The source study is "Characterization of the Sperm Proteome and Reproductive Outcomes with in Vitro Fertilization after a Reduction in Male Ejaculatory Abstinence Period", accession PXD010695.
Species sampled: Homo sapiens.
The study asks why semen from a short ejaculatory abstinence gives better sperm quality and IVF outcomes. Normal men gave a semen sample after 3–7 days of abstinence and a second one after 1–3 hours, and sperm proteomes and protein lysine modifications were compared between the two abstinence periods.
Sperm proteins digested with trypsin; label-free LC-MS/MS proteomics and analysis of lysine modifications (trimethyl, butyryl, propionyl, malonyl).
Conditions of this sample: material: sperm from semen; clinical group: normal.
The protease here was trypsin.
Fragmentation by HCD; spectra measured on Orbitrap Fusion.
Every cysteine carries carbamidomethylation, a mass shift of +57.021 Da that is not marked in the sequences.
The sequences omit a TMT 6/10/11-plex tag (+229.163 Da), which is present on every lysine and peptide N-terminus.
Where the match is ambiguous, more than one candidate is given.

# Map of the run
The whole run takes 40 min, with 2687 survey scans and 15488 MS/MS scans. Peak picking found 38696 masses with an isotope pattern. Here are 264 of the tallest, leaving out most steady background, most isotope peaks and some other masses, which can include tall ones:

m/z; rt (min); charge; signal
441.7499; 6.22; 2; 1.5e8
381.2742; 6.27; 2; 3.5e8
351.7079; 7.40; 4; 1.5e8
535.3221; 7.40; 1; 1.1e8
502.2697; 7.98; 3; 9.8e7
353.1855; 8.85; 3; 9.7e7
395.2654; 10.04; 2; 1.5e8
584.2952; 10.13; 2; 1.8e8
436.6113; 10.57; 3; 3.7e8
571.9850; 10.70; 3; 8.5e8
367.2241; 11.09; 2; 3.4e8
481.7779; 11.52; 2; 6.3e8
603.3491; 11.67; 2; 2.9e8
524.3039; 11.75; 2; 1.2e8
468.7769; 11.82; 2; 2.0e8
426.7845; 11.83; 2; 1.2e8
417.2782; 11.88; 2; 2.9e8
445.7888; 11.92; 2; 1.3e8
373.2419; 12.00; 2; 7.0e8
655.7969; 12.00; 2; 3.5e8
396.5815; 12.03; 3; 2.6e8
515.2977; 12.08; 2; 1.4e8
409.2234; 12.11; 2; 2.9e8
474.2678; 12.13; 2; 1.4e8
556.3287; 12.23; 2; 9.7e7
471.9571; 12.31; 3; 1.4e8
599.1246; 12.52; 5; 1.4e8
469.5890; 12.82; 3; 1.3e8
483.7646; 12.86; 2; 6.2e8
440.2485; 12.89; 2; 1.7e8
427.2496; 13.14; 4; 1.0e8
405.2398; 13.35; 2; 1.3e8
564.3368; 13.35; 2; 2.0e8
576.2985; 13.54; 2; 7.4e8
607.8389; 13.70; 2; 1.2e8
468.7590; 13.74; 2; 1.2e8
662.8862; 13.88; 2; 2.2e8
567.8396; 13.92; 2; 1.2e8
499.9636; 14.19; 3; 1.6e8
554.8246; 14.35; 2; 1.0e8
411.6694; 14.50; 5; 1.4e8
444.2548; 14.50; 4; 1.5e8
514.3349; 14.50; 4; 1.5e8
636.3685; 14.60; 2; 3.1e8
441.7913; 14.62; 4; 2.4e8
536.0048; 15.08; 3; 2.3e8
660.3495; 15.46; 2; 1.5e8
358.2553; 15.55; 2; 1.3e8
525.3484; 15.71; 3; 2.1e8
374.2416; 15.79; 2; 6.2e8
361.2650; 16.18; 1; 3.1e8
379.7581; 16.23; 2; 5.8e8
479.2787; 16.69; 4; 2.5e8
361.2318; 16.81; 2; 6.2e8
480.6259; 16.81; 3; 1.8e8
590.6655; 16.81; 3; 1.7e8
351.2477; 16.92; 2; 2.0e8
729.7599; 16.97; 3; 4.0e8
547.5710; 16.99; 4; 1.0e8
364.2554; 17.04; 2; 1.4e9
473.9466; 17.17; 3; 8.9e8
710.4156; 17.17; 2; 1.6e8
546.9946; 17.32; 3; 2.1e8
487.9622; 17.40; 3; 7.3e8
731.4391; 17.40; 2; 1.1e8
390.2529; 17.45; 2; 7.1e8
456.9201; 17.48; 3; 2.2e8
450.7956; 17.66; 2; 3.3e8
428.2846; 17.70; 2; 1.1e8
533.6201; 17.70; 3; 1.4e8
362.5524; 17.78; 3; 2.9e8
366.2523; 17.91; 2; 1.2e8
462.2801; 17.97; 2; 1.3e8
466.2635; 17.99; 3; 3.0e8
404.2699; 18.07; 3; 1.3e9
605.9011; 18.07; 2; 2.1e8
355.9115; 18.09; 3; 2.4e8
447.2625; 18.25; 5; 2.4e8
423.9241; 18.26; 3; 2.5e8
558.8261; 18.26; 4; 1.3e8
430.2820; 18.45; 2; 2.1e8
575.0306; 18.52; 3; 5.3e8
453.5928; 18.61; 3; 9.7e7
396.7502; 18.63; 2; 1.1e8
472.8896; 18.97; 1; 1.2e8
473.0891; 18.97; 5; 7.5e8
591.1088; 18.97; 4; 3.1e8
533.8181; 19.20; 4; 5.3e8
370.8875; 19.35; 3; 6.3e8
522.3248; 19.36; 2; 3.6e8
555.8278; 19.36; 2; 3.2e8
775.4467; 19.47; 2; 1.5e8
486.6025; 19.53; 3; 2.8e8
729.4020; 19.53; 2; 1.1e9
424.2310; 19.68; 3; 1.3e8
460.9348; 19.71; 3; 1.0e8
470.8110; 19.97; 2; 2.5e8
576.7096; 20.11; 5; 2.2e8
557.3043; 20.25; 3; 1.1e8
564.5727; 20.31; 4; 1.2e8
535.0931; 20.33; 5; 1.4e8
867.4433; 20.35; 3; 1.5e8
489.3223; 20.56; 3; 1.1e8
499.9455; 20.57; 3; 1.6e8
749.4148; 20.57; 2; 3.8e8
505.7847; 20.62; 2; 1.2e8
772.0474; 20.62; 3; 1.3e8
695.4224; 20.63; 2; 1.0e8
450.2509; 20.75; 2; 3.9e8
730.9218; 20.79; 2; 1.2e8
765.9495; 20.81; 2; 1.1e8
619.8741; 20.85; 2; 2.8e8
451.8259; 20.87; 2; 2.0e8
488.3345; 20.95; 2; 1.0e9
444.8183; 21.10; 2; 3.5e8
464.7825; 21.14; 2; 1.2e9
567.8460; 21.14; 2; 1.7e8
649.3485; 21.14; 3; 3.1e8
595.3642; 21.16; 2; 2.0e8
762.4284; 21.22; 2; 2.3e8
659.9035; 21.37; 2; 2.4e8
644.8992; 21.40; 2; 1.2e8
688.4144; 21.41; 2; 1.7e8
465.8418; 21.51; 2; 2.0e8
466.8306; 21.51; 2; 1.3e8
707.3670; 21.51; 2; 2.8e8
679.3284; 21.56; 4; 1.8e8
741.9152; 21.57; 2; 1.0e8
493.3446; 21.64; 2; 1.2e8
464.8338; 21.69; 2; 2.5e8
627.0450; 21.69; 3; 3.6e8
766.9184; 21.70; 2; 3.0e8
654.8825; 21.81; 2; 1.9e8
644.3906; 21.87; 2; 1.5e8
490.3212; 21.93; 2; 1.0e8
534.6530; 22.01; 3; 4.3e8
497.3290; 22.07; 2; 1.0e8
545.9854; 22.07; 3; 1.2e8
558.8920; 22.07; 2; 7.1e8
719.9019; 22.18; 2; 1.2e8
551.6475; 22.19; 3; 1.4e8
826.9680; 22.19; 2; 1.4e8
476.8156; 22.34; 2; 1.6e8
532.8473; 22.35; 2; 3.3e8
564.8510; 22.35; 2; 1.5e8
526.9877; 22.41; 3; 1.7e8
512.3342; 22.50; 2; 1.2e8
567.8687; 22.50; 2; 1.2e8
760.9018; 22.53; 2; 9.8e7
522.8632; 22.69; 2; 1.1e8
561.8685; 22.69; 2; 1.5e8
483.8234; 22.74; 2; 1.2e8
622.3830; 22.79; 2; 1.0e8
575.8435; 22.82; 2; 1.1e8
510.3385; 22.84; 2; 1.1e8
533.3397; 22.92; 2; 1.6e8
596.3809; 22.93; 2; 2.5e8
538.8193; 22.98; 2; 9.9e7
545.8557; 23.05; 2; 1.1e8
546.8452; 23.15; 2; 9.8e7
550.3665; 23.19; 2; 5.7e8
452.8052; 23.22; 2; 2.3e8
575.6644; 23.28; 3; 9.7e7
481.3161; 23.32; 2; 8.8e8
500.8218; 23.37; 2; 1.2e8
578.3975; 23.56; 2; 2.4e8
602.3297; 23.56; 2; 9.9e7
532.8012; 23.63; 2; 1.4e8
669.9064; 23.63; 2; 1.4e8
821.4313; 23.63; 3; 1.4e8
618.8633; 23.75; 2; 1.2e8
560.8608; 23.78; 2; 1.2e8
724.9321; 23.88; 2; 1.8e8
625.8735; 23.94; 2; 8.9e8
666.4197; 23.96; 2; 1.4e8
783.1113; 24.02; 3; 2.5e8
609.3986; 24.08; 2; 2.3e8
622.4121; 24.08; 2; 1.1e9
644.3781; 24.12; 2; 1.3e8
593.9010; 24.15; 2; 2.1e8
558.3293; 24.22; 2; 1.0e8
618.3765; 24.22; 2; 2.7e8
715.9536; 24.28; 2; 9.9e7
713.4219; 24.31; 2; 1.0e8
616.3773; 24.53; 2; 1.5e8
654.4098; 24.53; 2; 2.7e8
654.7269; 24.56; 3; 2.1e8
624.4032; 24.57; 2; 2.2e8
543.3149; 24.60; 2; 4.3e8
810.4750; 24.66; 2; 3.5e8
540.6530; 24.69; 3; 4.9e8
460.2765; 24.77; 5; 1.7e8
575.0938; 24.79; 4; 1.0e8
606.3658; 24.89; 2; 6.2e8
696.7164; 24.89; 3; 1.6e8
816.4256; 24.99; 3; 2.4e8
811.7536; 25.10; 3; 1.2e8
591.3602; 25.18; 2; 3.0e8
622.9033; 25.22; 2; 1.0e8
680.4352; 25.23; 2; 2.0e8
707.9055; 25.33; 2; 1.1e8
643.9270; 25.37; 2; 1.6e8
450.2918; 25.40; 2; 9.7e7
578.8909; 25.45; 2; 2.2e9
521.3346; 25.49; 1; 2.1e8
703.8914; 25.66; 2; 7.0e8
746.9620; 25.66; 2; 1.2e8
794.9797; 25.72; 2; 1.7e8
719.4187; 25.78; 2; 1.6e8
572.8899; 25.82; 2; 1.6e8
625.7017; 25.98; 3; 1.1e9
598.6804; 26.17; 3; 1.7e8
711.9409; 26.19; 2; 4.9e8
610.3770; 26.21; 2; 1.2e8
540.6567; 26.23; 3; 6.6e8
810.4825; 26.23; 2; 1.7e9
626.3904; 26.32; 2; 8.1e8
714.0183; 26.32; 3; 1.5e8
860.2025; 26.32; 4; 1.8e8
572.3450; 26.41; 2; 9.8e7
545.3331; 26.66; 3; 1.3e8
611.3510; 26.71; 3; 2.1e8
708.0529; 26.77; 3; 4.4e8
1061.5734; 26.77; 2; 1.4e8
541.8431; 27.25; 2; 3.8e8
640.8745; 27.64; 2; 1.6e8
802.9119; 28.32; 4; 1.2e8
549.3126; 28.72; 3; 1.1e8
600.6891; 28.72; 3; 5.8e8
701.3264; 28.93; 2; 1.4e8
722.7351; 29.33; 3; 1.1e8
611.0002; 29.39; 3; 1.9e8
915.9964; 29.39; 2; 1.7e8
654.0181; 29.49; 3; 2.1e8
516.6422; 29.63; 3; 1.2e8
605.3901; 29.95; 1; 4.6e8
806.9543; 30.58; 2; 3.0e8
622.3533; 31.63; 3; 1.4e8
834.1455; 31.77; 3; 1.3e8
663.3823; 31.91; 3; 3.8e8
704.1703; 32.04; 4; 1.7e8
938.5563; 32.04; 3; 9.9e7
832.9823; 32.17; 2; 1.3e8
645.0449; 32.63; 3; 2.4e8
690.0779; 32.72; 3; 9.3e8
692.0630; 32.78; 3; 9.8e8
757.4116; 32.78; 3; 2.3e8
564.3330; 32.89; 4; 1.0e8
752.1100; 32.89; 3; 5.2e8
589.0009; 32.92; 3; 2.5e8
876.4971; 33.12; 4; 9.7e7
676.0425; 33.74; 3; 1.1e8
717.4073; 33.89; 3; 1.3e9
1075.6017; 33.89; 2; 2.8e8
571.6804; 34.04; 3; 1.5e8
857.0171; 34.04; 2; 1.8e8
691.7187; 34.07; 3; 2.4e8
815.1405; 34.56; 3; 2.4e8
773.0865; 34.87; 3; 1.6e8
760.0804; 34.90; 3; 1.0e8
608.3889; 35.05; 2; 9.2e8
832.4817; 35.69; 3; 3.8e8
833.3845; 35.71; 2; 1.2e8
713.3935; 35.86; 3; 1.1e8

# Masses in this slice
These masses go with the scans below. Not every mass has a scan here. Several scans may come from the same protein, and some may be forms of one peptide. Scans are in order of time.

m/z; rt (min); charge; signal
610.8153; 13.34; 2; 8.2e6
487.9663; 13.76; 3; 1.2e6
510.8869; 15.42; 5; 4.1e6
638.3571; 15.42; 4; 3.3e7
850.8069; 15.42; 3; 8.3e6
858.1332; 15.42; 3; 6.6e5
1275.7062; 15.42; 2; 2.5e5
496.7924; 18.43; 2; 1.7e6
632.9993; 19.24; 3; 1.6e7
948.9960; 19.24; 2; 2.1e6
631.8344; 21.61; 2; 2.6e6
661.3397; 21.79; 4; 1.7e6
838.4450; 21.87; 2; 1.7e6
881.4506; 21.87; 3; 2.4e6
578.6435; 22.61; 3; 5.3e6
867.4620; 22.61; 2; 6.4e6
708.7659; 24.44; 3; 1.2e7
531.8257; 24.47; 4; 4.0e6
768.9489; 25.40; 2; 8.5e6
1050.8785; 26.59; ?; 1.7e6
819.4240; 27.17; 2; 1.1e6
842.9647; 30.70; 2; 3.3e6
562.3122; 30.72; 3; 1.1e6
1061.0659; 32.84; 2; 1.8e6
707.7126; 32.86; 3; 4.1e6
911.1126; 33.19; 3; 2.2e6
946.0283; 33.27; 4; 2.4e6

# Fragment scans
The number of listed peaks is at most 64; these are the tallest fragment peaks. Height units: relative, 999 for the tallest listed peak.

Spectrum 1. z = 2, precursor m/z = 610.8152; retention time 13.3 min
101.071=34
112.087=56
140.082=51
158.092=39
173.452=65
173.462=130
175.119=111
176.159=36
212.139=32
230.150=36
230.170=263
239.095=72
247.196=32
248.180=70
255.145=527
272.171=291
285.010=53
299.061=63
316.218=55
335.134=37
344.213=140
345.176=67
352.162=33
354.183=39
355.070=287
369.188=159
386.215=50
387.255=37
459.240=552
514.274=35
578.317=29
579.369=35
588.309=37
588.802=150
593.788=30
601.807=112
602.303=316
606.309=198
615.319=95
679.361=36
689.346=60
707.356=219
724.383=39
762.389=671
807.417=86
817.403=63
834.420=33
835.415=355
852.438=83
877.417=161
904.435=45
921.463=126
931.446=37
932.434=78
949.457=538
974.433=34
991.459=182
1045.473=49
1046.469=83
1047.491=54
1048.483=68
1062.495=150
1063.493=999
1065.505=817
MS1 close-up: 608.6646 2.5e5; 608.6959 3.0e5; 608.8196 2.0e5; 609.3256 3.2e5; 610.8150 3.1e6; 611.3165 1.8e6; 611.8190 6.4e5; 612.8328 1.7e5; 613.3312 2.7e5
Candidate: NDFTQNPR
Confidence: 0.99
Fragment ions: 762.389 is y6; 459.240 is b2; 949.457 is b6; 255.145 is y2-NH3; 835.415 is b5; 602.303 is p-NH3++; 272.171 is y2; 230.170 is tag ion; 707.356 is b4; 606.309 is b3; 877.417 is y7; 369.188 is y3-NH3; 344.213 is b1; 921.463 is a6; 601.807 is p-H2O++; 175.119 is y1; 615.319 is y5; 807.417 is a5; 932.434 is b6-NH3; 817.403 is b5-H2O; 689.346 is b4-H2O; 112.087 is R-NH3 immonium; 316.218 is a1; 386.215 is y3; 158.092 is y1-NH3; 931.446 is b6-H2O; 679.361 is a4; 514.274 is y4; 101.071 is Q immonium; 578.317 is a3

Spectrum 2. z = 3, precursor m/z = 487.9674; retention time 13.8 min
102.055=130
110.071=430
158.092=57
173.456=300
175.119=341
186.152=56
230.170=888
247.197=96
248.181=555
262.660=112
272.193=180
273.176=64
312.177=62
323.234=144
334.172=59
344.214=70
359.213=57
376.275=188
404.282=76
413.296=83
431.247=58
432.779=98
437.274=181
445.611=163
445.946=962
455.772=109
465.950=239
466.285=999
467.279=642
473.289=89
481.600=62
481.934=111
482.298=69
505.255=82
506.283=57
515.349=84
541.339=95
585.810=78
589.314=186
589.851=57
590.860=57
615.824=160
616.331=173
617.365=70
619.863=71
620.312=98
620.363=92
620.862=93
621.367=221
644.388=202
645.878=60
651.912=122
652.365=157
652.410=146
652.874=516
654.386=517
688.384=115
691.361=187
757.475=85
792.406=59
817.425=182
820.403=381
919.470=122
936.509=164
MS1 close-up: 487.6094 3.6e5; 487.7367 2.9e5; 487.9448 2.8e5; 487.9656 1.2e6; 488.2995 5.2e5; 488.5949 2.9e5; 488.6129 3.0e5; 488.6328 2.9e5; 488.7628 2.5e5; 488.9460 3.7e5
Candidate: NSTGVEIKR
Confidence: 0.65
Alternative assignments: anything else (0.35)
Fragment ions: 230.170 is tag ion; 175.119 is y1; 644.388 is b8++; 589.314 is b4; 817.425 is b6; 323.234 is y3++; 102.055 is E immonium; 688.384 is b5; 757.475 is y4-NH3; 515.349 is y2-NH3; 344.214 is b1; 431.247 is b2; 158.092 is y1-NH3

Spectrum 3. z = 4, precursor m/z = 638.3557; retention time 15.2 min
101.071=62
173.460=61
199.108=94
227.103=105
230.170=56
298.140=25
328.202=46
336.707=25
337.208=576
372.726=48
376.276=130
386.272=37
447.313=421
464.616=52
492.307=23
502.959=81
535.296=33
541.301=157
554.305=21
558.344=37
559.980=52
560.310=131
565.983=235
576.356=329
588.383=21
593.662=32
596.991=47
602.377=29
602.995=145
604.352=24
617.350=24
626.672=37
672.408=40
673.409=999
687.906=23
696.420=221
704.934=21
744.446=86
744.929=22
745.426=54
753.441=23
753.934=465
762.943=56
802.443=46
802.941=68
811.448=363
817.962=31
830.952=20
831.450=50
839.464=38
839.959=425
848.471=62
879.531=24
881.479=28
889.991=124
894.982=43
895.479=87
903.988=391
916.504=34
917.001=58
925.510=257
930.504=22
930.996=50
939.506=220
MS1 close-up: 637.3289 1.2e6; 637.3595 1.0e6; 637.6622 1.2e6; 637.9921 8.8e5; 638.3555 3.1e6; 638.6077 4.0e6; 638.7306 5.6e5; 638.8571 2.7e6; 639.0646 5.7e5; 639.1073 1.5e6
Candidate: RPLRPQVVTDDDGQAPEAK
Confidence: 0.99
Fragment ions: 673.409 is y4; 337.208 is y4++; 753.934 is b11++; 839.959 is b13++; 447.313 is y2; 903.988 is b14++; 811.448 is b12++; 576.356 is y3; 696.420 is b10++; 939.506 is b15++; 541.301 is b12+++; 602.995 is b14+++; 560.310 is b13+++; 376.276 is y1; 227.103 is int. PE; 199.108 is int. PE-CO; 895.479 is b14-NH3++; 744.446 is y5; 502.959 is b11+++; 802.941 is b12-NH3++; 101.071 is Q immonium; 230.170 is tag ion; 745.426 is b11-NH3++; 464.616 is b10+++; 831.450 is b13-NH3++; 930.996 is b15-NH3++; 372.726 is y5++; 802.443 is b12-H2O++; 328.202 is y4-H2O++; 894.982 is b14-H2O++; 626.672 is b15+++; 386.272 is b1; 558.344 is y3-H2O; 298.140 is int. APE; 687.906 is b10-NH3++; 930.504 is b15-H2O++; 744.929 is b11-H2O++; 588.383 is b8++; 830.952 is b13-H2O++

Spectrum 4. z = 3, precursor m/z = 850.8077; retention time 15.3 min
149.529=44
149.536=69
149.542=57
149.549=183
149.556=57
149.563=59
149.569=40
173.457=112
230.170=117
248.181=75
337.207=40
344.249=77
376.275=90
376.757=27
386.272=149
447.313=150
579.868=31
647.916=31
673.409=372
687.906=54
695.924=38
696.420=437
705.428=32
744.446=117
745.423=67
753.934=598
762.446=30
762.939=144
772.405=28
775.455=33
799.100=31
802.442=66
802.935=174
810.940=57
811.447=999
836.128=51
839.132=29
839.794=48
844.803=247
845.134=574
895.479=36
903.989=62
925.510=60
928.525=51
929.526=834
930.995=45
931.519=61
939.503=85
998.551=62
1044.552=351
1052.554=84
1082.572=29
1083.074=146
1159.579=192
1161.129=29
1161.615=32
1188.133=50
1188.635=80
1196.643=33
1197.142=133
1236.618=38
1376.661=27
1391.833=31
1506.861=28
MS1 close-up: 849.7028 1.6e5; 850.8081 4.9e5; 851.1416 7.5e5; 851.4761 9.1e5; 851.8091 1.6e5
Same neutral mass as scan 3, at another charge and at about the same time. Shared peaks include that scan's b12++, b14++, b15++, y1, y2, y4, y4++ and y5.
Candidate: RPLRPQVVTDDDGQAPEAK
Confidence: 0.99
Fragment ions: 811.447 is b12++; 929.526 is y7; 753.934 is b11++; 845.134 is p-NH3+++; 696.420 is b10++; 673.409 is y4; 1044.552 is y8; 844.803 is p-H2O+++; 1159.579 is y9; 802.935 is b12-NH3++; 447.313 is y2; 386.272 is b1; 1083.074 is y18++; 230.170 is tag ion; 744.446 is y5; 376.275 is y1; 939.503 is b15++; 1052.554 is b17++; 745.423 is b11-NH3++; 802.442 is b12-H2O++; 903.989 is b14++; 687.906 is b10-NH3++; 930.995 is b15-NH3++; 337.207 is y4++; 895.479 is b14-NH3++; 1391.833 is b10; 579.868 is b8-NH3++; 1506.861 is b11; 376.757 is b4++

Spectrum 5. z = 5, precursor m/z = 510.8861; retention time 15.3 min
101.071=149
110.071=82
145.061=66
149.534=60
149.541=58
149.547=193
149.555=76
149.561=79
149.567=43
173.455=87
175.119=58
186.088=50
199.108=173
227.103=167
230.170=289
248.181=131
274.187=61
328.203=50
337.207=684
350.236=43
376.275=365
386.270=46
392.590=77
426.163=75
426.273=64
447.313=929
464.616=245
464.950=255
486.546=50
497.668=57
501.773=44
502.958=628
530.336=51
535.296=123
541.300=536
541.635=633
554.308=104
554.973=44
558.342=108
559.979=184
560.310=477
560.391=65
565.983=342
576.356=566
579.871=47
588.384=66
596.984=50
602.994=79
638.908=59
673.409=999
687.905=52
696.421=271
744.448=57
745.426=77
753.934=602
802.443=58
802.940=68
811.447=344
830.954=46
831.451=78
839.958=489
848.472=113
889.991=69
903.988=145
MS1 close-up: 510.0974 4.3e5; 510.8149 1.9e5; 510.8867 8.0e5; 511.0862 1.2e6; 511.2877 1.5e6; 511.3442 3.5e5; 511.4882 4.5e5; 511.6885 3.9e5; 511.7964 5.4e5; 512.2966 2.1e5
The same neutral mass as scan 3, in a different charge state and at about the same time. The peaks in common include scan 3's b14++, b14+++, y1, y2, y3, y4, y4++ and y5.
Candidate: RPLRPQVVTDDDGQAPEAK
Confidence: 0.99
Fragment ions: 673.409 is y4; 447.313 is y2; 337.207 is y4++; 541.635 is b12+++ isotope; 502.958 is b11+++; 753.934 is b11++; 576.356 is y3; 541.300 is b12+++; 839.958 is b13++; 560.310 is b13+++; 376.275 is y1; 811.447 is b12++; 230.170 is tag ion; 696.421 is b10++; 464.950 is b10+++ isotope; 464.616 is b10+++; 199.108 is int. PE-CO; 227.103 is int. PE; 101.071 is Q immonium; 903.988 is b14++; 558.342 is y3-H2O; 602.994 is b14+++; 831.451 is b13-NH3++; 392.590 is b8+++; 745.426 is b11-NH3++; 802.940 is b12-NH3++; 588.384 is b8++; 426.273 is b9+++; 638.908 is b9++; 802.443 is b12-H2O++; 744.448 is y5; 687.905 is b10-NH3++; 530.336 is b7-NH3++; 328.203 is y4-H2O++; 186.088 is int. GQ; 579.871 is b8-NH3++; 830.954 is b13-H2O++; 386.270 is b1

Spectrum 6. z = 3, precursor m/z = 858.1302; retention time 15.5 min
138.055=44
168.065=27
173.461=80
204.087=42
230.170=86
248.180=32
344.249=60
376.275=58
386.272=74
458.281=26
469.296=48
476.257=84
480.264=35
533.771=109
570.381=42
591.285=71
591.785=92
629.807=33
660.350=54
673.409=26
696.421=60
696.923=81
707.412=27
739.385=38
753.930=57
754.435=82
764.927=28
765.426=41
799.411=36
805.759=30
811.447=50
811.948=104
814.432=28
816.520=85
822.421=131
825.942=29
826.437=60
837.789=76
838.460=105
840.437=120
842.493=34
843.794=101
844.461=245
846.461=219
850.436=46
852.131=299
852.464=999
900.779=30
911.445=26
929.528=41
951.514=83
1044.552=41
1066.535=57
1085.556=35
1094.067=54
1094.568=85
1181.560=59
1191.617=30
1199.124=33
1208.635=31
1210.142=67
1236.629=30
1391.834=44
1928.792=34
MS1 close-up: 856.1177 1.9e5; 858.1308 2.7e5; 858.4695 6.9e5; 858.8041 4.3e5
Candidate: unidentified

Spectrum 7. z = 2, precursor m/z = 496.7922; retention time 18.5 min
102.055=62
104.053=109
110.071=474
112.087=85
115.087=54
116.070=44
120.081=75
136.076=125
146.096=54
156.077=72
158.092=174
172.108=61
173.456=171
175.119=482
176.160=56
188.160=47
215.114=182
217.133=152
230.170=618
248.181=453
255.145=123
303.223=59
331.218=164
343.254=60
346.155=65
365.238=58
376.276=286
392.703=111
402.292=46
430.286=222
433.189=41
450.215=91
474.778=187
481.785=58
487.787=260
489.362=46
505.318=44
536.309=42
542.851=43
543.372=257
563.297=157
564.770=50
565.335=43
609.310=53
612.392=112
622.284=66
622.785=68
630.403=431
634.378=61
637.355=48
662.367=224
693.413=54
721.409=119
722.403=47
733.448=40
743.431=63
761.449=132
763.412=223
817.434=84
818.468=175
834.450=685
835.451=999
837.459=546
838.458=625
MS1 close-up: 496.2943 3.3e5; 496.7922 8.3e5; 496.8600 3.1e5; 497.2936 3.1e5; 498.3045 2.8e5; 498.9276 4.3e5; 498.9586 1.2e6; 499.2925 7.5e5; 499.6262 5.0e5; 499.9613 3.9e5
Candidate: TVISMGR
Confidence: 0.99
Fragment ions: 230.170 is tag ion; 175.119 is y1; 630.403 is b4; 487.787 is p-H2O++; 543.372 is b3; 662.367 is y6; 430.286 is b2; 215.114 is y2-NH3; 818.468 is b6; 158.092 is y1-NH3; 331.218 is b1; 563.297 is y5; 761.449 is b5; 612.392 is b4-H2O; 104.053 is M immonium; 450.215 is y4; 112.087 is R-NH3 immonium; 346.155 is y3-NH3; 743.431 is b5-H2O; 303.223 is a1; 402.292 is a2; 433.189 is y4-NH3; 733.448 is a5

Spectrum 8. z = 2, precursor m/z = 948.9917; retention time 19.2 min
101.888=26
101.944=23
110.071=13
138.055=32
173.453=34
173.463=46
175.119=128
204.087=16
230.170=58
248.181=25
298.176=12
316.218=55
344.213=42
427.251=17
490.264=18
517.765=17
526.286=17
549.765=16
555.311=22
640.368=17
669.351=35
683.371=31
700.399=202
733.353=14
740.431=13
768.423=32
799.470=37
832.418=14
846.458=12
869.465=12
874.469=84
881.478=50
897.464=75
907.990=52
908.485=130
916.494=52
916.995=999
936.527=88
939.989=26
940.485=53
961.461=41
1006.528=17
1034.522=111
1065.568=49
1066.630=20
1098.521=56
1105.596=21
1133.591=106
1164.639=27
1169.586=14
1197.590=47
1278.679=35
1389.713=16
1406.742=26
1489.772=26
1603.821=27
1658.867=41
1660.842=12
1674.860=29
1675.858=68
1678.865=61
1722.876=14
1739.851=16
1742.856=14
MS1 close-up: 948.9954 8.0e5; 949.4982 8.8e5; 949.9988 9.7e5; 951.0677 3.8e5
Candidate: NM(+15.99)QNVEHVPLSLDR
Confidence: 0.99
Fragment ions: 916.995 is p-CH4SO++; 700.399 is y6; 175.119 is y1; 1034.522 is b7-CH4SO; 1133.591 is b8-CH4SO; 936.527 is y8; 897.464 is b6-CH4SO; 230.170 is tag ion; 1098.521 is b7; 316.218 is a1; 940.485 is p-NH3++; 1065.568 is y9; 1197.590 is b8; 344.213 is b1; 1658.867 is b13-CH4SO; 961.461 is b6; 799.470 is y7; 669.351 is b4-CH4SO; 1278.679 is y11; 768.423 is b5-CH4SO; 683.371 is y6-NH3; 1164.639 is y10; 939.989 is p-H2O++; 1406.742 is y12; 1489.772 is y13-CH4SO; 555.311 is b3-CH4SO; 490.264 is y4; 526.286 is int. PLSLD; 427.251 is b2-CH4SO; 549.765 is b7++; 1389.713 is b10-H2O; 733.353 is b4; 1722.876 is b13; 832.418 is b5; 110.071 is H immonium; 298.176 is int. PLS

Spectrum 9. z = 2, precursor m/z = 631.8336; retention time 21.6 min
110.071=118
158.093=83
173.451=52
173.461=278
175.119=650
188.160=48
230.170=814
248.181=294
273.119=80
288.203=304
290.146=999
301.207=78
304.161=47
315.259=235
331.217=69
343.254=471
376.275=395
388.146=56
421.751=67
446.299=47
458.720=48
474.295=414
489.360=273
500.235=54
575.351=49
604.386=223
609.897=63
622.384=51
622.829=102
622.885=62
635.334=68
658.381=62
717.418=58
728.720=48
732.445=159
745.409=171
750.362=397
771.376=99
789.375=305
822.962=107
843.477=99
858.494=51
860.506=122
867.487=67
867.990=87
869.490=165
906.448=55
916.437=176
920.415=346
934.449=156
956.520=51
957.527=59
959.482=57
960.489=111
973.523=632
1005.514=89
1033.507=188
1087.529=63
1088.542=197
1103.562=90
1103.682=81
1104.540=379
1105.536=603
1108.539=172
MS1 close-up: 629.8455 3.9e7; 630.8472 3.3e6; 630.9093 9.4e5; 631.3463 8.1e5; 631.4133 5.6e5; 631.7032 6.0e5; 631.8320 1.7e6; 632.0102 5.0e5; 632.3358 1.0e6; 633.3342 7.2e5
Candidate: IMPSSLDDR
Confidence: 0.99
Fragment ions: 290.146 is y2; 230.170 is tag ion; 175.119 is y1; 973.523 is b7; 343.254 is b1; 474.295 is b2; 920.415 is y8; 789.375 is y7; 315.259 is a1; 1088.542 is b8; 745.409 is b5; 622.829 is p-H2O++; 158.093 is y1-NH3; 273.119 is y2-NH3; 658.381 is b4; 717.418 is a5; 388.146 is y3-NH3; 500.235 is int. PSSLD; 858.494 is b6; 446.299 is a2

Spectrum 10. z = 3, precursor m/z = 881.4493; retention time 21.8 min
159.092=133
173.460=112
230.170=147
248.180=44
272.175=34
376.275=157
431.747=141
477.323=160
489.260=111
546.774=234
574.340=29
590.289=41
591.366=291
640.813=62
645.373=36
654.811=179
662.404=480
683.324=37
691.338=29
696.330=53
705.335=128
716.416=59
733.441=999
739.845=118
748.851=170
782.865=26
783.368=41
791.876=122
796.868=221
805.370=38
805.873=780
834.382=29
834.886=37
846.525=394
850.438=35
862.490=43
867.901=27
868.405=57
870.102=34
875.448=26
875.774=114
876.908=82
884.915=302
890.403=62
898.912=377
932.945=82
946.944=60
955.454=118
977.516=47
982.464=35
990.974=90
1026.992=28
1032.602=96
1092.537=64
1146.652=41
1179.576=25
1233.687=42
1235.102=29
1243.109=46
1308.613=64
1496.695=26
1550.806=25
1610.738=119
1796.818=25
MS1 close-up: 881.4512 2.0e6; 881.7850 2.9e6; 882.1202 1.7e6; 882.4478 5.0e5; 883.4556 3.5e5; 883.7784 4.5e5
Candidate: KCDDDSETSNWIAANTK
Confidence: 0.99
Fragment ions: 733.441 is y5; 805.873 is b10++; 662.404 is y4; 846.525 is y6; 898.912 is b11++; 591.366 is y3; 546.774 is b5++; 796.868 is b10-H2O++; 654.811 is b7++; 748.851 is b9++; 477.323 is y2; 376.275 is y1; 230.170 is tag ion; 431.747 is b3++; 159.092 is W immonium; 705.335 is b8++; 1610.738 is b10; 955.454 is b12++; 739.845 is b9-H2O++; 875.774 is p-NH3+++; 489.260 is b4++; 1032.602 is y7; 990.974 is b13++; 1308.613 is b7; 1092.537 is b5; 890.403 is b11-NH3++; 946.944 is b12-NH3++; 716.416 is y5-NH3; 696.330 is b8-H2O++; 977.516 is b4; 862.490 is b3; 1233.687 is y9; 590.289 is b6++; 1146.652 is y8; 645.373 is y4-NH3; 982.464 is b13-NH3++; 574.340 is y3-NH3; 1496.695 is b9; 875.448 is p-H2O+++; 1179.576 is b6; 1550.806 is y12; 1796.818 is b11

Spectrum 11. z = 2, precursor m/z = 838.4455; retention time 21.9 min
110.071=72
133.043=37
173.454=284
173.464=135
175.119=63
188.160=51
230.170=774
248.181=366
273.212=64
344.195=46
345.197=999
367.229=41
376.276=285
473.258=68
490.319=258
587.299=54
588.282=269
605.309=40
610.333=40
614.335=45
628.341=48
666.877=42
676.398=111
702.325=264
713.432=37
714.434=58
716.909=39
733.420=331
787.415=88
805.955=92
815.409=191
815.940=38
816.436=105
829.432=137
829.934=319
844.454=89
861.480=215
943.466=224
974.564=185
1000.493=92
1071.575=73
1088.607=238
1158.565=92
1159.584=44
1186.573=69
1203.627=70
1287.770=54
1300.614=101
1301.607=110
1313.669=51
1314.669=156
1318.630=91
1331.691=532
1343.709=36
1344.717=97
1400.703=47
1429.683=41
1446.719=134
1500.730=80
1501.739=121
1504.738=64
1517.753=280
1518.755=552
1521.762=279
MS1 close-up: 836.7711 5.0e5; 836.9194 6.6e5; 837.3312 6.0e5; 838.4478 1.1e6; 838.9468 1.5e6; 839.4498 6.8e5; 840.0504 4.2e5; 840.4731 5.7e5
Candidate: N(+0.98)QDNLQGWNK
Confidence: 0.99
Fragment ions: 345.197 is b1; 230.170 is tag ion; 1331.691 is y9; 733.420 is y4; 829.934 is p-NH3++; 376.276 is y1; 588.282 is b3; 702.325 is b4; 490.319 is y2; 1088.607 is y7; 943.466 is b6; 861.480 is y5; 815.409 is b5; 974.564 is y6; 1314.669 is y9-NH3; 829.432 is p-H2O++; 676.398 is y3; 1301.607 is b9 isotope; 1300.614 is b9; 1000.493 is b7; 844.454 is y5-NH3; 787.415 is a5; 1071.575 is y7-NH3; 1203.627 is y8; 1186.573 is b8; 473.258 is b2

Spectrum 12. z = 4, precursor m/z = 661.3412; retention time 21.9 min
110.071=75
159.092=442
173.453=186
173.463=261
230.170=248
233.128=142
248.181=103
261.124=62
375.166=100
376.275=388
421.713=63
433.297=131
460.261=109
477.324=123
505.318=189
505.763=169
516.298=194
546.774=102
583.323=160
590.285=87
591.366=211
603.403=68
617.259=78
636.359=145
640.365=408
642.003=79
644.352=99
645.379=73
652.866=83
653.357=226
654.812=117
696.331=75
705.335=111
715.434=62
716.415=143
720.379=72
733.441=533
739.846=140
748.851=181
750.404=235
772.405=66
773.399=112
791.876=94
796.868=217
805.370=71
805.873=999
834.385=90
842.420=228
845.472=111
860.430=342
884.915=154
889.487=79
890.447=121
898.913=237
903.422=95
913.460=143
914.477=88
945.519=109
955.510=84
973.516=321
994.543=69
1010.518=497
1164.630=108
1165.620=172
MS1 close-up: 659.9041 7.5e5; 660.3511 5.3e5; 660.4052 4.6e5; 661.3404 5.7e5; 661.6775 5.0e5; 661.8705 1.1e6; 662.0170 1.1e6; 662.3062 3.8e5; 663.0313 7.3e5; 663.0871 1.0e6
Same neutral mass as scan 10, in a different charge state and at about the same time. Shared peaks include that scan's b8++, b9++, b10++, b11++, y1, y2, y3 and y5.
Candidate: KCDDDSETSNWIAANTK
Confidence: 0.99
Fragment ions: 805.873 is b10++; 733.441 is y5; 159.092 is W immonium; 376.275 is y1; 230.170 is tag ion; 898.913 is b11++; 796.868 is b10-H2O++; 591.366 is y3; 748.851 is b9++; 716.415 is y5-NH3; 739.846 is b9-H2O++; 477.324 is y2; 654.812 is b7++; 705.335 is b8++; 546.774 is b5++; 590.285 is b6++; 696.331 is b8-H2O++; 645.379 is y4-NH3; 715.434 is y5-H2O

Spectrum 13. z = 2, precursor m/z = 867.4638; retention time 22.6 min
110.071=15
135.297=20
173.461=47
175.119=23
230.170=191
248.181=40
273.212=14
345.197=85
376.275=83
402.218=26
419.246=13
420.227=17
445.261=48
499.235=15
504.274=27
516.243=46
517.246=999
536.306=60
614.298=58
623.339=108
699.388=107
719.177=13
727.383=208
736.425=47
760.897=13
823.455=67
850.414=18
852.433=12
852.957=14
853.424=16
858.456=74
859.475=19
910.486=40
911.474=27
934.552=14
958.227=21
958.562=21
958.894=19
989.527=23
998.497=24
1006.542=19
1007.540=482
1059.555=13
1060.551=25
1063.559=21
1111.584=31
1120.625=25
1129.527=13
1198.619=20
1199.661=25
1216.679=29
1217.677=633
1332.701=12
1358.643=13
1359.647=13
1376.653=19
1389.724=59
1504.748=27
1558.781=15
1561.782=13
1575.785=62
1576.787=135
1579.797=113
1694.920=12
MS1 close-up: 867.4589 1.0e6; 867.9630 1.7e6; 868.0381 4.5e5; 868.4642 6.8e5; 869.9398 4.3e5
Candidate: DGDPLPSSLSCK
Confidence: 0.99
Fragment ions: 517.246 is b3; 1217.677 is y9; 1007.540 is y7; 727.383 is b5; 230.170 is tag ion; 623.339 is y3; 699.388 is a5; 345.197 is b1; 376.275 is y1; 858.456 is p-H2O++; 823.455 is y5; 536.306 is y2; 1389.724 is y11; 614.298 is b4; 736.425 is y4; 910.486 is y6; 1111.584 is b9; 504.274 is y7++; 911.474 is b7; 402.218 is b2; 1120.625 is y8; 1199.661 is y9-H2O; 998.497 is b8; 989.527 is y7-H2O; 1198.619 is b10; 499.235 is b3-H2O; 1359.647 is b11 isotope; 1358.643 is b11; 1332.701 is y10

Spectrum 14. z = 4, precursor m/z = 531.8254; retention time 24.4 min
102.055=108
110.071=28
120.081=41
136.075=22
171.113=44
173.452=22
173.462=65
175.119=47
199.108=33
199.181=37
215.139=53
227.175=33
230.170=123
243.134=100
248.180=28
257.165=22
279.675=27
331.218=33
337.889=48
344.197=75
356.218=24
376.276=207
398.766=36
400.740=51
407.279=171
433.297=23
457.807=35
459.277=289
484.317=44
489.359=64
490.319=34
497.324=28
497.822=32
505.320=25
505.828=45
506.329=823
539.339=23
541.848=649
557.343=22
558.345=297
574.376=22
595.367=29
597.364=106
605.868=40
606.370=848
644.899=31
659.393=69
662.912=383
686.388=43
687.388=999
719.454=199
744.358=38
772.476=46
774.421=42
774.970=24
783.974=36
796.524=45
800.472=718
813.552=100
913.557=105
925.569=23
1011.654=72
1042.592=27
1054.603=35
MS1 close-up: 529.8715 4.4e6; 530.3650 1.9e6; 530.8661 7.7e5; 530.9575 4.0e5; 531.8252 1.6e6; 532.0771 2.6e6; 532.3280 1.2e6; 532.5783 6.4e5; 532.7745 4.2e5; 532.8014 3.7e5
Candidate: TQVELLEAPTPALKR
Confidence: 0.99
Fragment ions: 687.388 is b4; 606.370 is y9++; 506.329 is y7++; 800.472 is b5; 541.848 is y8++; 662.912 is y10++; 558.345 is b3; 459.277 is b2; 719.454 is y11++; 407.279 is y5++; 230.170 is tag ion; 102.055 is E immonium; 597.364 is y9-H2O++; 913.557 is b6; 243.134 is int. EL; 813.552 is y5; 1011.654 is y7; 659.393 is a4; 215.139 is int. EL-CO; 337.889 is y7+++; 175.119 is y1; 772.476 is a5; 796.524 is y5-NH3; 171.113 is int. PT-CO; 199.181 is int. LL-CO; 783.974 is y12++; 398.766 is y5-NH3++; 457.807 is y6++; 227.175 is int. LL; 199.108 is int. PT; 331.218 is b1; 497.822 is y7-H2O++ isotope; 497.324 is y7-H2O++; 1042.592 is b7; 356.218 is int. ELL; 774.970 is y12-H2O++

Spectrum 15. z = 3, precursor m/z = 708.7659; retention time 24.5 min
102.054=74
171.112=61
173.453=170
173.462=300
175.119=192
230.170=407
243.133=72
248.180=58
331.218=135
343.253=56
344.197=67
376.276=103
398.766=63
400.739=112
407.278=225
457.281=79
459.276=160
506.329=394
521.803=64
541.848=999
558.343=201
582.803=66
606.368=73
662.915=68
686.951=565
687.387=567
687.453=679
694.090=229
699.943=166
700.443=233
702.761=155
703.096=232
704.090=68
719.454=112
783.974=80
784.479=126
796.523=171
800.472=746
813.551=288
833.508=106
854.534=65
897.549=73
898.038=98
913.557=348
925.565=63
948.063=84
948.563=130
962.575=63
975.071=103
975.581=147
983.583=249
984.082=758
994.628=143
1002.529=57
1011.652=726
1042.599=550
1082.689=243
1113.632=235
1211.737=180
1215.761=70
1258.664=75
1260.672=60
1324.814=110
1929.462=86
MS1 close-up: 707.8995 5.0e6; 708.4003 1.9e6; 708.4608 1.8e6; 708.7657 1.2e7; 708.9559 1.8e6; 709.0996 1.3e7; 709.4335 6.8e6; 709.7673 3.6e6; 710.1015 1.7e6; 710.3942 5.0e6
Same neutral mass as scan 14, at another charge and at about the same time. The peaks in common include scan 14's y5++, y7, y7++, y8++, y9++, y10++, y11++ and y12++.
Candidate: TQVELLEAPTPALKR
Confidence: 0.99
Fragment ions: 541.848 is y8++; 800.472 is b5; 1011.652 is y7; 687.387 is b4; 1042.599 is b7; 230.170 is tag ion; 506.329 is y7++; 913.557 is b6; 813.551 is y5; 1082.689 is y8; 1113.632 is b8; 703.096 is p-NH3+++; 407.278 is y5++; 558.343 is b3; 175.119 is y1; 1211.737 is y9; 796.523 is y5-NH3; 459.276 is b2; 702.761 is p-H2O+++; 975.581 is b14++; 994.628 is y7-NH3; 331.218 is b1; 784.479 is y12++ isotope; 719.454 is y11++; 1324.814 is y10; 833.508 is y13++; 783.974 is y12++; 102.054 is E immonium; 606.368 is y9++; 243.133 is int. EL; 662.915 is y10++; 398.766 is y5-NH3++

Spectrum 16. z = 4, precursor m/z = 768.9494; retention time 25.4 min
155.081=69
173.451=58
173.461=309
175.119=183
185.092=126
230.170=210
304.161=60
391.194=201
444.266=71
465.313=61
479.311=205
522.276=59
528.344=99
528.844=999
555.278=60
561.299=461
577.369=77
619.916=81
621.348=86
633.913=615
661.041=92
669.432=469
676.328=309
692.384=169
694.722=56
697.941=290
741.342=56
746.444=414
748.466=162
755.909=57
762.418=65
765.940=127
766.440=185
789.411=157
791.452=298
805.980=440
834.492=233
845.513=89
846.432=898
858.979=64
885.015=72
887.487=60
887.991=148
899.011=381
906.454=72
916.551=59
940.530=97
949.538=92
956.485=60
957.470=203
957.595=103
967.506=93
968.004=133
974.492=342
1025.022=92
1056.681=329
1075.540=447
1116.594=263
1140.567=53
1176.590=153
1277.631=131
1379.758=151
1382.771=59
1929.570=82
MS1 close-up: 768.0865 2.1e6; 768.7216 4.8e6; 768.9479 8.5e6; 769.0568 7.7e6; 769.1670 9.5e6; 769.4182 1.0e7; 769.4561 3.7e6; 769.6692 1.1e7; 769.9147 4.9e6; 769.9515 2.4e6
Candidate: unassigned

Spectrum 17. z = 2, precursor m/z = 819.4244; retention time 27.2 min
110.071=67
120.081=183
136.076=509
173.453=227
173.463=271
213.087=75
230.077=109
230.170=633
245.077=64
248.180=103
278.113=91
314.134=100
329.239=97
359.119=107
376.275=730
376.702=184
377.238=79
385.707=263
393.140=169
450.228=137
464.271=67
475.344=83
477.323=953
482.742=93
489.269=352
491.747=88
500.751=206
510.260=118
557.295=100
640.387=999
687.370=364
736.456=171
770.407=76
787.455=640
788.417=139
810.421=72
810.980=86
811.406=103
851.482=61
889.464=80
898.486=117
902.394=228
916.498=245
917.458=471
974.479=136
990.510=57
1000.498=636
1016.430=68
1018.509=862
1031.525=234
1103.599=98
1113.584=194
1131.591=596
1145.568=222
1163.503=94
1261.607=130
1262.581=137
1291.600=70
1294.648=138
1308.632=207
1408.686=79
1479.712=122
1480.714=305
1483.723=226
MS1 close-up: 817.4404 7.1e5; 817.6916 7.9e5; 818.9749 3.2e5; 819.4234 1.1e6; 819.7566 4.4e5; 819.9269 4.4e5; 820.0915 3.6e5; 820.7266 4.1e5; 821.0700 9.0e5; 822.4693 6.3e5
Candidate: FSCYDNFVK
Confidence: 0.99
Fragment ions: 376.275 is y1; 230.170 is tag ion; 136.076 is Y immonium; 902.394 is b5; 120.081 is F immonium; 736.456 is y4; 1262.581 is b8; 1261.607 is y8; 1163.503 is b7; 475.344 is y2; 377.238 is b1; 810.421 is p-H2O++; 1016.430 is b6; 464.271 is b2; 851.482 is y5

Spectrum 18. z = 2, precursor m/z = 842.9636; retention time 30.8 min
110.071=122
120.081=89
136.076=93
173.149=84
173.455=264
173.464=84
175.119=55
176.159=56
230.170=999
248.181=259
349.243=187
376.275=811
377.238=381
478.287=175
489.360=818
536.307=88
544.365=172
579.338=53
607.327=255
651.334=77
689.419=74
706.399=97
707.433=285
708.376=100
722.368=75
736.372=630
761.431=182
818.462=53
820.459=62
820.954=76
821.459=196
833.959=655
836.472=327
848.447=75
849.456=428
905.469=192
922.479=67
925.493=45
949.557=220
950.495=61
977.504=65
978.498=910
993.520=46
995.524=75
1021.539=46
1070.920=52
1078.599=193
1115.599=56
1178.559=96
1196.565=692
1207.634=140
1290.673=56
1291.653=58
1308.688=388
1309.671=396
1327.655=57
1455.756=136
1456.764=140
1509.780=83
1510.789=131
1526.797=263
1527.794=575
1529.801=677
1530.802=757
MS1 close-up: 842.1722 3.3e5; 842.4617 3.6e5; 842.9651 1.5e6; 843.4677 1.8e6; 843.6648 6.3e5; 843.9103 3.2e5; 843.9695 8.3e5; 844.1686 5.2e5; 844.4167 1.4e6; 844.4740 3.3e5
Candidate: FTEEIEW(+31.99)LK
Confidence: 0.90
Fragment ions: 230.170 is tag ion; 978.498 is b6; 489.360 is y2; 376.275 is y1; 1196.565 is b7; 833.959 is p-H2O++; 736.372 is b4; 849.456 is b5; 1308.688 is y8; 377.238 is b1; 836.472 is y4; 707.433 is y3; 607.327 is b3; 949.557 is y5; 821.459 is a5; 1078.599 is y6; 349.243 is a1; 478.287 is b2; 1207.634 is y7; 708.376 is a4; 1178.559 is b7-H2O; 120.081 is F immonium; 689.419 is y3-H2O; 1291.653 is b8-H2O; 1290.673 is y8-H2O; 818.462 is y4-H2O; 579.338 is a3

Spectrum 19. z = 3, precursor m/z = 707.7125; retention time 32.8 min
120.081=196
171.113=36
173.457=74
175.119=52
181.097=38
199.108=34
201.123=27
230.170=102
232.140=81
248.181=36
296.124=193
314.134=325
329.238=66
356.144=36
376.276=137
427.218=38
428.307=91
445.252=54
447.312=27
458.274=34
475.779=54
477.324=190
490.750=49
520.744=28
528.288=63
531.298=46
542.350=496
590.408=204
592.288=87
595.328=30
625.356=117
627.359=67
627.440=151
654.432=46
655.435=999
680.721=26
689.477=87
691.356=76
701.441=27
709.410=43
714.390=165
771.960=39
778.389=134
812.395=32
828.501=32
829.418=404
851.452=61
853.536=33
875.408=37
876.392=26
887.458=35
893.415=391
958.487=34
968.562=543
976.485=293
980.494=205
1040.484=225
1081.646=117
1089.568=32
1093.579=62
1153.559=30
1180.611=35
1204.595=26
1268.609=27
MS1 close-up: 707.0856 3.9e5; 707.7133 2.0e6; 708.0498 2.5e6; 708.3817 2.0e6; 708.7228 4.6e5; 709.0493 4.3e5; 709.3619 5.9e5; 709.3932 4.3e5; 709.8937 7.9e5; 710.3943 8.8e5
Candidate: VVNLPTDLFN(+0.98)SVM(+15.99)NVGR
Confidence: 0.99
Fragment ions: 655.435 is b4; 968.562 is b7; 542.350 is b3; 829.418 is y8-CH4SO; 893.415 is y8; 314.134 is int. PTD; 976.485 is y9-CH4SO; 1040.484 is y9; 120.081 is F immonium; 296.124 is int. PTD-H2O; 714.390 is y7-CH4SO; 627.440 is a4; 778.389 is y7; 1081.646 is b8; 230.170 is tag ion; 428.307 is b2; 592.288 is y5; 232.140 is y2; 691.356 is y6; 627.359 is y6-CH4SO; 329.238 is b1; 528.288 is y5-CH4SO; 445.252 is y4; 175.119 is y1; 181.097 is int. PT-H2O; 427.218 is int. LPTD; 875.408 is y8-H2O; 171.113 is int. PT-CO; 199.108 is int. PT; 853.536 is b6; 1089.568 is y10-CH4SO; 1153.559 is y10; 520.744 is y9++; 1204.595 is y11-CH4SO; 876.392 is y8-NH3

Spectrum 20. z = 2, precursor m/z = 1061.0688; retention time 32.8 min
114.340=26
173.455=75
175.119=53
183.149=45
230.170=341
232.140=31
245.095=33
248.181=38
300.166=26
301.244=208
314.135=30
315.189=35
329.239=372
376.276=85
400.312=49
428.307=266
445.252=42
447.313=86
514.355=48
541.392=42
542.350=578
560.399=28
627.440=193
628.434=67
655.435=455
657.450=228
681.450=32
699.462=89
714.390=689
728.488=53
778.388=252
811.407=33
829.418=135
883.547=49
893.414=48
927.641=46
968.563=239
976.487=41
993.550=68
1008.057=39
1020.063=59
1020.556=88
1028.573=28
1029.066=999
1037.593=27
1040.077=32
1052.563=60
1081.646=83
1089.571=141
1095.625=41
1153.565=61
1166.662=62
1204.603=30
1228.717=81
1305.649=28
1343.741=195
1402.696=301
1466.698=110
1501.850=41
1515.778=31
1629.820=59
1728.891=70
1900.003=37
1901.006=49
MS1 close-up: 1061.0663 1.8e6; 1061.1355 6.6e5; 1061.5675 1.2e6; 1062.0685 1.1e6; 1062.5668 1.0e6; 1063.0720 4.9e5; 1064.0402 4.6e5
Same neutral mass as scan 19, at another charge and at about the same time. The peaks in common include that scan's b7, b8, y1, y2, y4, y7, y8 and y10.
Candidate: VVNLPTDLFN(+0.98)SVM(+15.99)NVGR
Confidence: 0.99
Fragment ions: 1029.066 is p-CH4SO++; 714.390 is y7-CH4SO; 542.350 is b3; 655.435 is b4; 329.239 is b1; 230.170 is tag ion; 1402.696 is y13-CH4SO; 428.307 is b2; 778.388 is y7; 968.563 is b7; 301.244 is a1; 1343.741 is b10; 627.440 is a4; 1089.571 is y10-CH4SO; 829.418 is y8-CH4SO; 1466.698 is y13; 1081.646 is b8; 1228.717 is b9; 1728.891 is y16-CH4SO; 1153.565 is y10; 1629.820 is y15-CH4SO; 175.119 is y1; 400.312 is a2; 514.355 is a3; 893.414 is y8; 445.252 is y4; 976.487 is y9-CH4SO; 1515.778 is y14-CH4SO; 232.140 is y2; 1204.603 is y11-CH4SO; 314.135 is int. PTD; 1305.649 is y12-CH4SO

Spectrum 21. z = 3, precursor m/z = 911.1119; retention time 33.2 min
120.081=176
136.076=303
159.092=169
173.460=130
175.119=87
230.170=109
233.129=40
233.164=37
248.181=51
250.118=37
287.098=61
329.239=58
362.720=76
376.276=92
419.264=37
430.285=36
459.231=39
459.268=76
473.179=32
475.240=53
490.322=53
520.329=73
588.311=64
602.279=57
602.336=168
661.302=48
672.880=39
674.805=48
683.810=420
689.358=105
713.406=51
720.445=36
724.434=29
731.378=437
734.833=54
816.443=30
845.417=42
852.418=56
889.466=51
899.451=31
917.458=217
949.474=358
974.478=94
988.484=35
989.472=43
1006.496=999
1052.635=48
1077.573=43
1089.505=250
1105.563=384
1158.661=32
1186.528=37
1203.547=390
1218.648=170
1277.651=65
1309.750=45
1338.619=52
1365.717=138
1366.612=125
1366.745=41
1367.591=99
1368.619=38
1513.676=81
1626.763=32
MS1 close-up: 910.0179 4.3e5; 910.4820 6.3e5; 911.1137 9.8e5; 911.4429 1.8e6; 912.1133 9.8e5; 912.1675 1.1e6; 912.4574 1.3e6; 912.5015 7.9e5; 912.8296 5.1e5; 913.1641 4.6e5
Candidate: VTGDEWGDNYFLVGPYTEQGVR
Confidence: 0.99
Fragment ions: 1006.496 is y9; 731.378 is b5; 1203.547 is b9; 1105.563 is y10; 949.474 is y8; 136.076 is Y immonium; 1089.505 is b8; 917.458 is b6; 120.081 is F immonium; 1218.648 is y11; 159.092 is W immonium; 602.336 is b4; 1365.717 is y12; 1366.612 is b10; 230.170 is tag ion; 689.358 is y6; 974.478 is b7; 175.119 is y1; 1513.676 is b11; 459.268 is y4; 588.311 is y5; 287.098 is int. GDN; 329.239 is b1; 852.418 is y7; 475.240 is y8++; 1338.619 is a10; 889.466 is a6; 989.472 is y9-NH3; 1186.528 is b9-NH3; 430.285 is b2; 988.484 is y9-H2O; 473.179 is int. WGDN; 1626.763 is b12; 899.451 is b6-H2O

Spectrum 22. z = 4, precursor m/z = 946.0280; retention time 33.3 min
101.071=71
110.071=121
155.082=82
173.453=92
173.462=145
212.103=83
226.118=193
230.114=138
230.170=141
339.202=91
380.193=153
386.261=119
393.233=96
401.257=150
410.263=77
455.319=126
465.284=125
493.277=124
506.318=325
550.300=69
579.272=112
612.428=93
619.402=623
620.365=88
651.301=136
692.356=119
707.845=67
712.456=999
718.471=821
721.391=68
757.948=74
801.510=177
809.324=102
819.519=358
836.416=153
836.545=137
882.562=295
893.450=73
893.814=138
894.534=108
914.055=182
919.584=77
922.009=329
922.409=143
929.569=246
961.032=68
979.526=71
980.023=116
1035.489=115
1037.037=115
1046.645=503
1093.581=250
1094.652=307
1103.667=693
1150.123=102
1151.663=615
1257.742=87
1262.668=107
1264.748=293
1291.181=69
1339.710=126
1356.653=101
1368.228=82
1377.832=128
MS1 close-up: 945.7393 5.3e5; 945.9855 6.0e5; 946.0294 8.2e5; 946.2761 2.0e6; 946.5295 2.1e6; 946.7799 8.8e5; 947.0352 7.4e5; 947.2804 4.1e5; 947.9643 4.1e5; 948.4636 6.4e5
Candidate: YIIVTQVGPGPQILDDPCAHLLGPDGLPKPAA
Confidence: 0.99
Fragment ions: 712.456 is y5; 718.471 is b4; 1103.667 is b8; 619.402 is b3; 1151.663 is y10; 1046.645 is b7; 819.519 is b5; 922.009 is y16++; 506.318 is b2; 882.562 is y7; 1264.748 is y11; 1093.581 is y19++; 929.569 is b6-H2O; 226.118 is int. PQ; 801.510 is b5-H2O; 380.193 is int. PGPQ; 230.170 is tag ion; 230.114 is int. TQ; 1377.832 is y12; 455.319 is int. PK; 1339.710 is y24++; 493.277 is int. PGPQI; 110.071 is H immonium; 692.356 is int. PCAHLL; 980.023 is y17++ isotope; 1037.037 is y18++; 579.272 is int. PCAHL; 1262.668 is y22++; 1150.123 is y20++; 393.233 is b1; 339.202 is int. PQI; 1257.742 is b10; 212.103 is int. GPG; 1368.228 is y25++; 155.082 is int. GP; 757.948 is y13++; 979.526 is y17++; 101.071 is Q immonium; 1291.181 is y23++

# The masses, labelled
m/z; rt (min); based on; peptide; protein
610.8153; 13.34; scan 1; NDFTQNPR; ROPN1 (or a close relative)
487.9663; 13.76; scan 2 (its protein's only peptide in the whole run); NSTGVEIKR (uncertain); CNOT11, if the peptide is right (rests on one peptide)
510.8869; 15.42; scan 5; RPLRPQVVTDDDGQAPEAK; APMAP
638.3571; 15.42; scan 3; RPLRPQVVTDDDGQAPEAK; APMAP
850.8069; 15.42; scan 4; RPLRPQVVTDDDGQAPEAK; APMAP
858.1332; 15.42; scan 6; unlabelled; -
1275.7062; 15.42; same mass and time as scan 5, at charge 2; RPLRPQVVTDDDGQAPEAK; APMAP
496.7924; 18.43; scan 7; TVISMGR; DOCK1
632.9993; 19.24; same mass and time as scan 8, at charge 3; NM(+15.99)QNVEHVPLSLDR; PSMB1
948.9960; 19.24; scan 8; NM(+15.99)QNVEHVPLSLDR; PSMB1
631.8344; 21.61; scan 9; IMPSSLDDR; DOCK1
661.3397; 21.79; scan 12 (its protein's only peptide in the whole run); KCDDDSETSNWIAANTK; ARIH1 (rests on one peptide)
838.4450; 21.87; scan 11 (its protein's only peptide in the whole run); N(+0.98)QDNLQGWNK; CMPK1 (rests on one peptide)
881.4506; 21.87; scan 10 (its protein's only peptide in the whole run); KCDDDSETSNWIAANTK; ARIH1 (rests on one peptide)
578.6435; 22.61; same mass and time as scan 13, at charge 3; DGDPLPSSLSCK; MVD
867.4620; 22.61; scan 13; DGDPLPSSLSCK; MVD
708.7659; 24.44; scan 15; TQVELLEAPTPALKR; GYS1
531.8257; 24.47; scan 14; TQVELLEAPTPALKR; GYS1
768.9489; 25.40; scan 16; unlabelled; -
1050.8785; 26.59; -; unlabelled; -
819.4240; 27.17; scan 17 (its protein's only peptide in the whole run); FSCYDNFVK; C2orf69 (rests on one peptide)
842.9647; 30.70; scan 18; FTEEIEW(+31.99)LK; ROPN1 (or a close relative)
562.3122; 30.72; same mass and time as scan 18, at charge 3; FTEEIEW(+31.99)LK; ROPN1 (or a close relative)
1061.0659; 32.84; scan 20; VVNLPTDLFN(+0.98)SVM(+15.99)NVGR; ROPN1 (or a close relative)
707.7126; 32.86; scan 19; VVNLPTDLFN(+0.98)SVM(+15.99)NVGR; ROPN1 (or a close relative)
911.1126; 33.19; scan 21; VTGDEWGDNYFLVGPYTEQGVR; GYS1
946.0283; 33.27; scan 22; YIIVTQVGPGPQILDDPCAHLLGPDGLPKPAA; MVD

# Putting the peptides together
- Scans 1, 18, 19 and 20: 3 peptides of Ropporin-1A (ROPN1, Q9HAT0). These scans cover residues 96-121 and 201-208 of its 212 residues. Each could also come from a close relative.
- Scans 7 and 9: 2 peptides of Dedicator of cytokinesis protein 1 (DOCK1, Q14185). These scans cover residues 917-923 and 1616-1624 of its 1865 residues.
- Scans 13 and 22: 2 peptides of Diphosphomevalonate decarboxylase (MVD, P53602). These scans cover residues 98-109 and 369-400 of its 400 residues.
- Scans 14, 15 and 21: 2 peptides of Glycogen [starch] synthase, muscle (GYS1, P13807). These scans cover residues 53-89 of its 737 residues.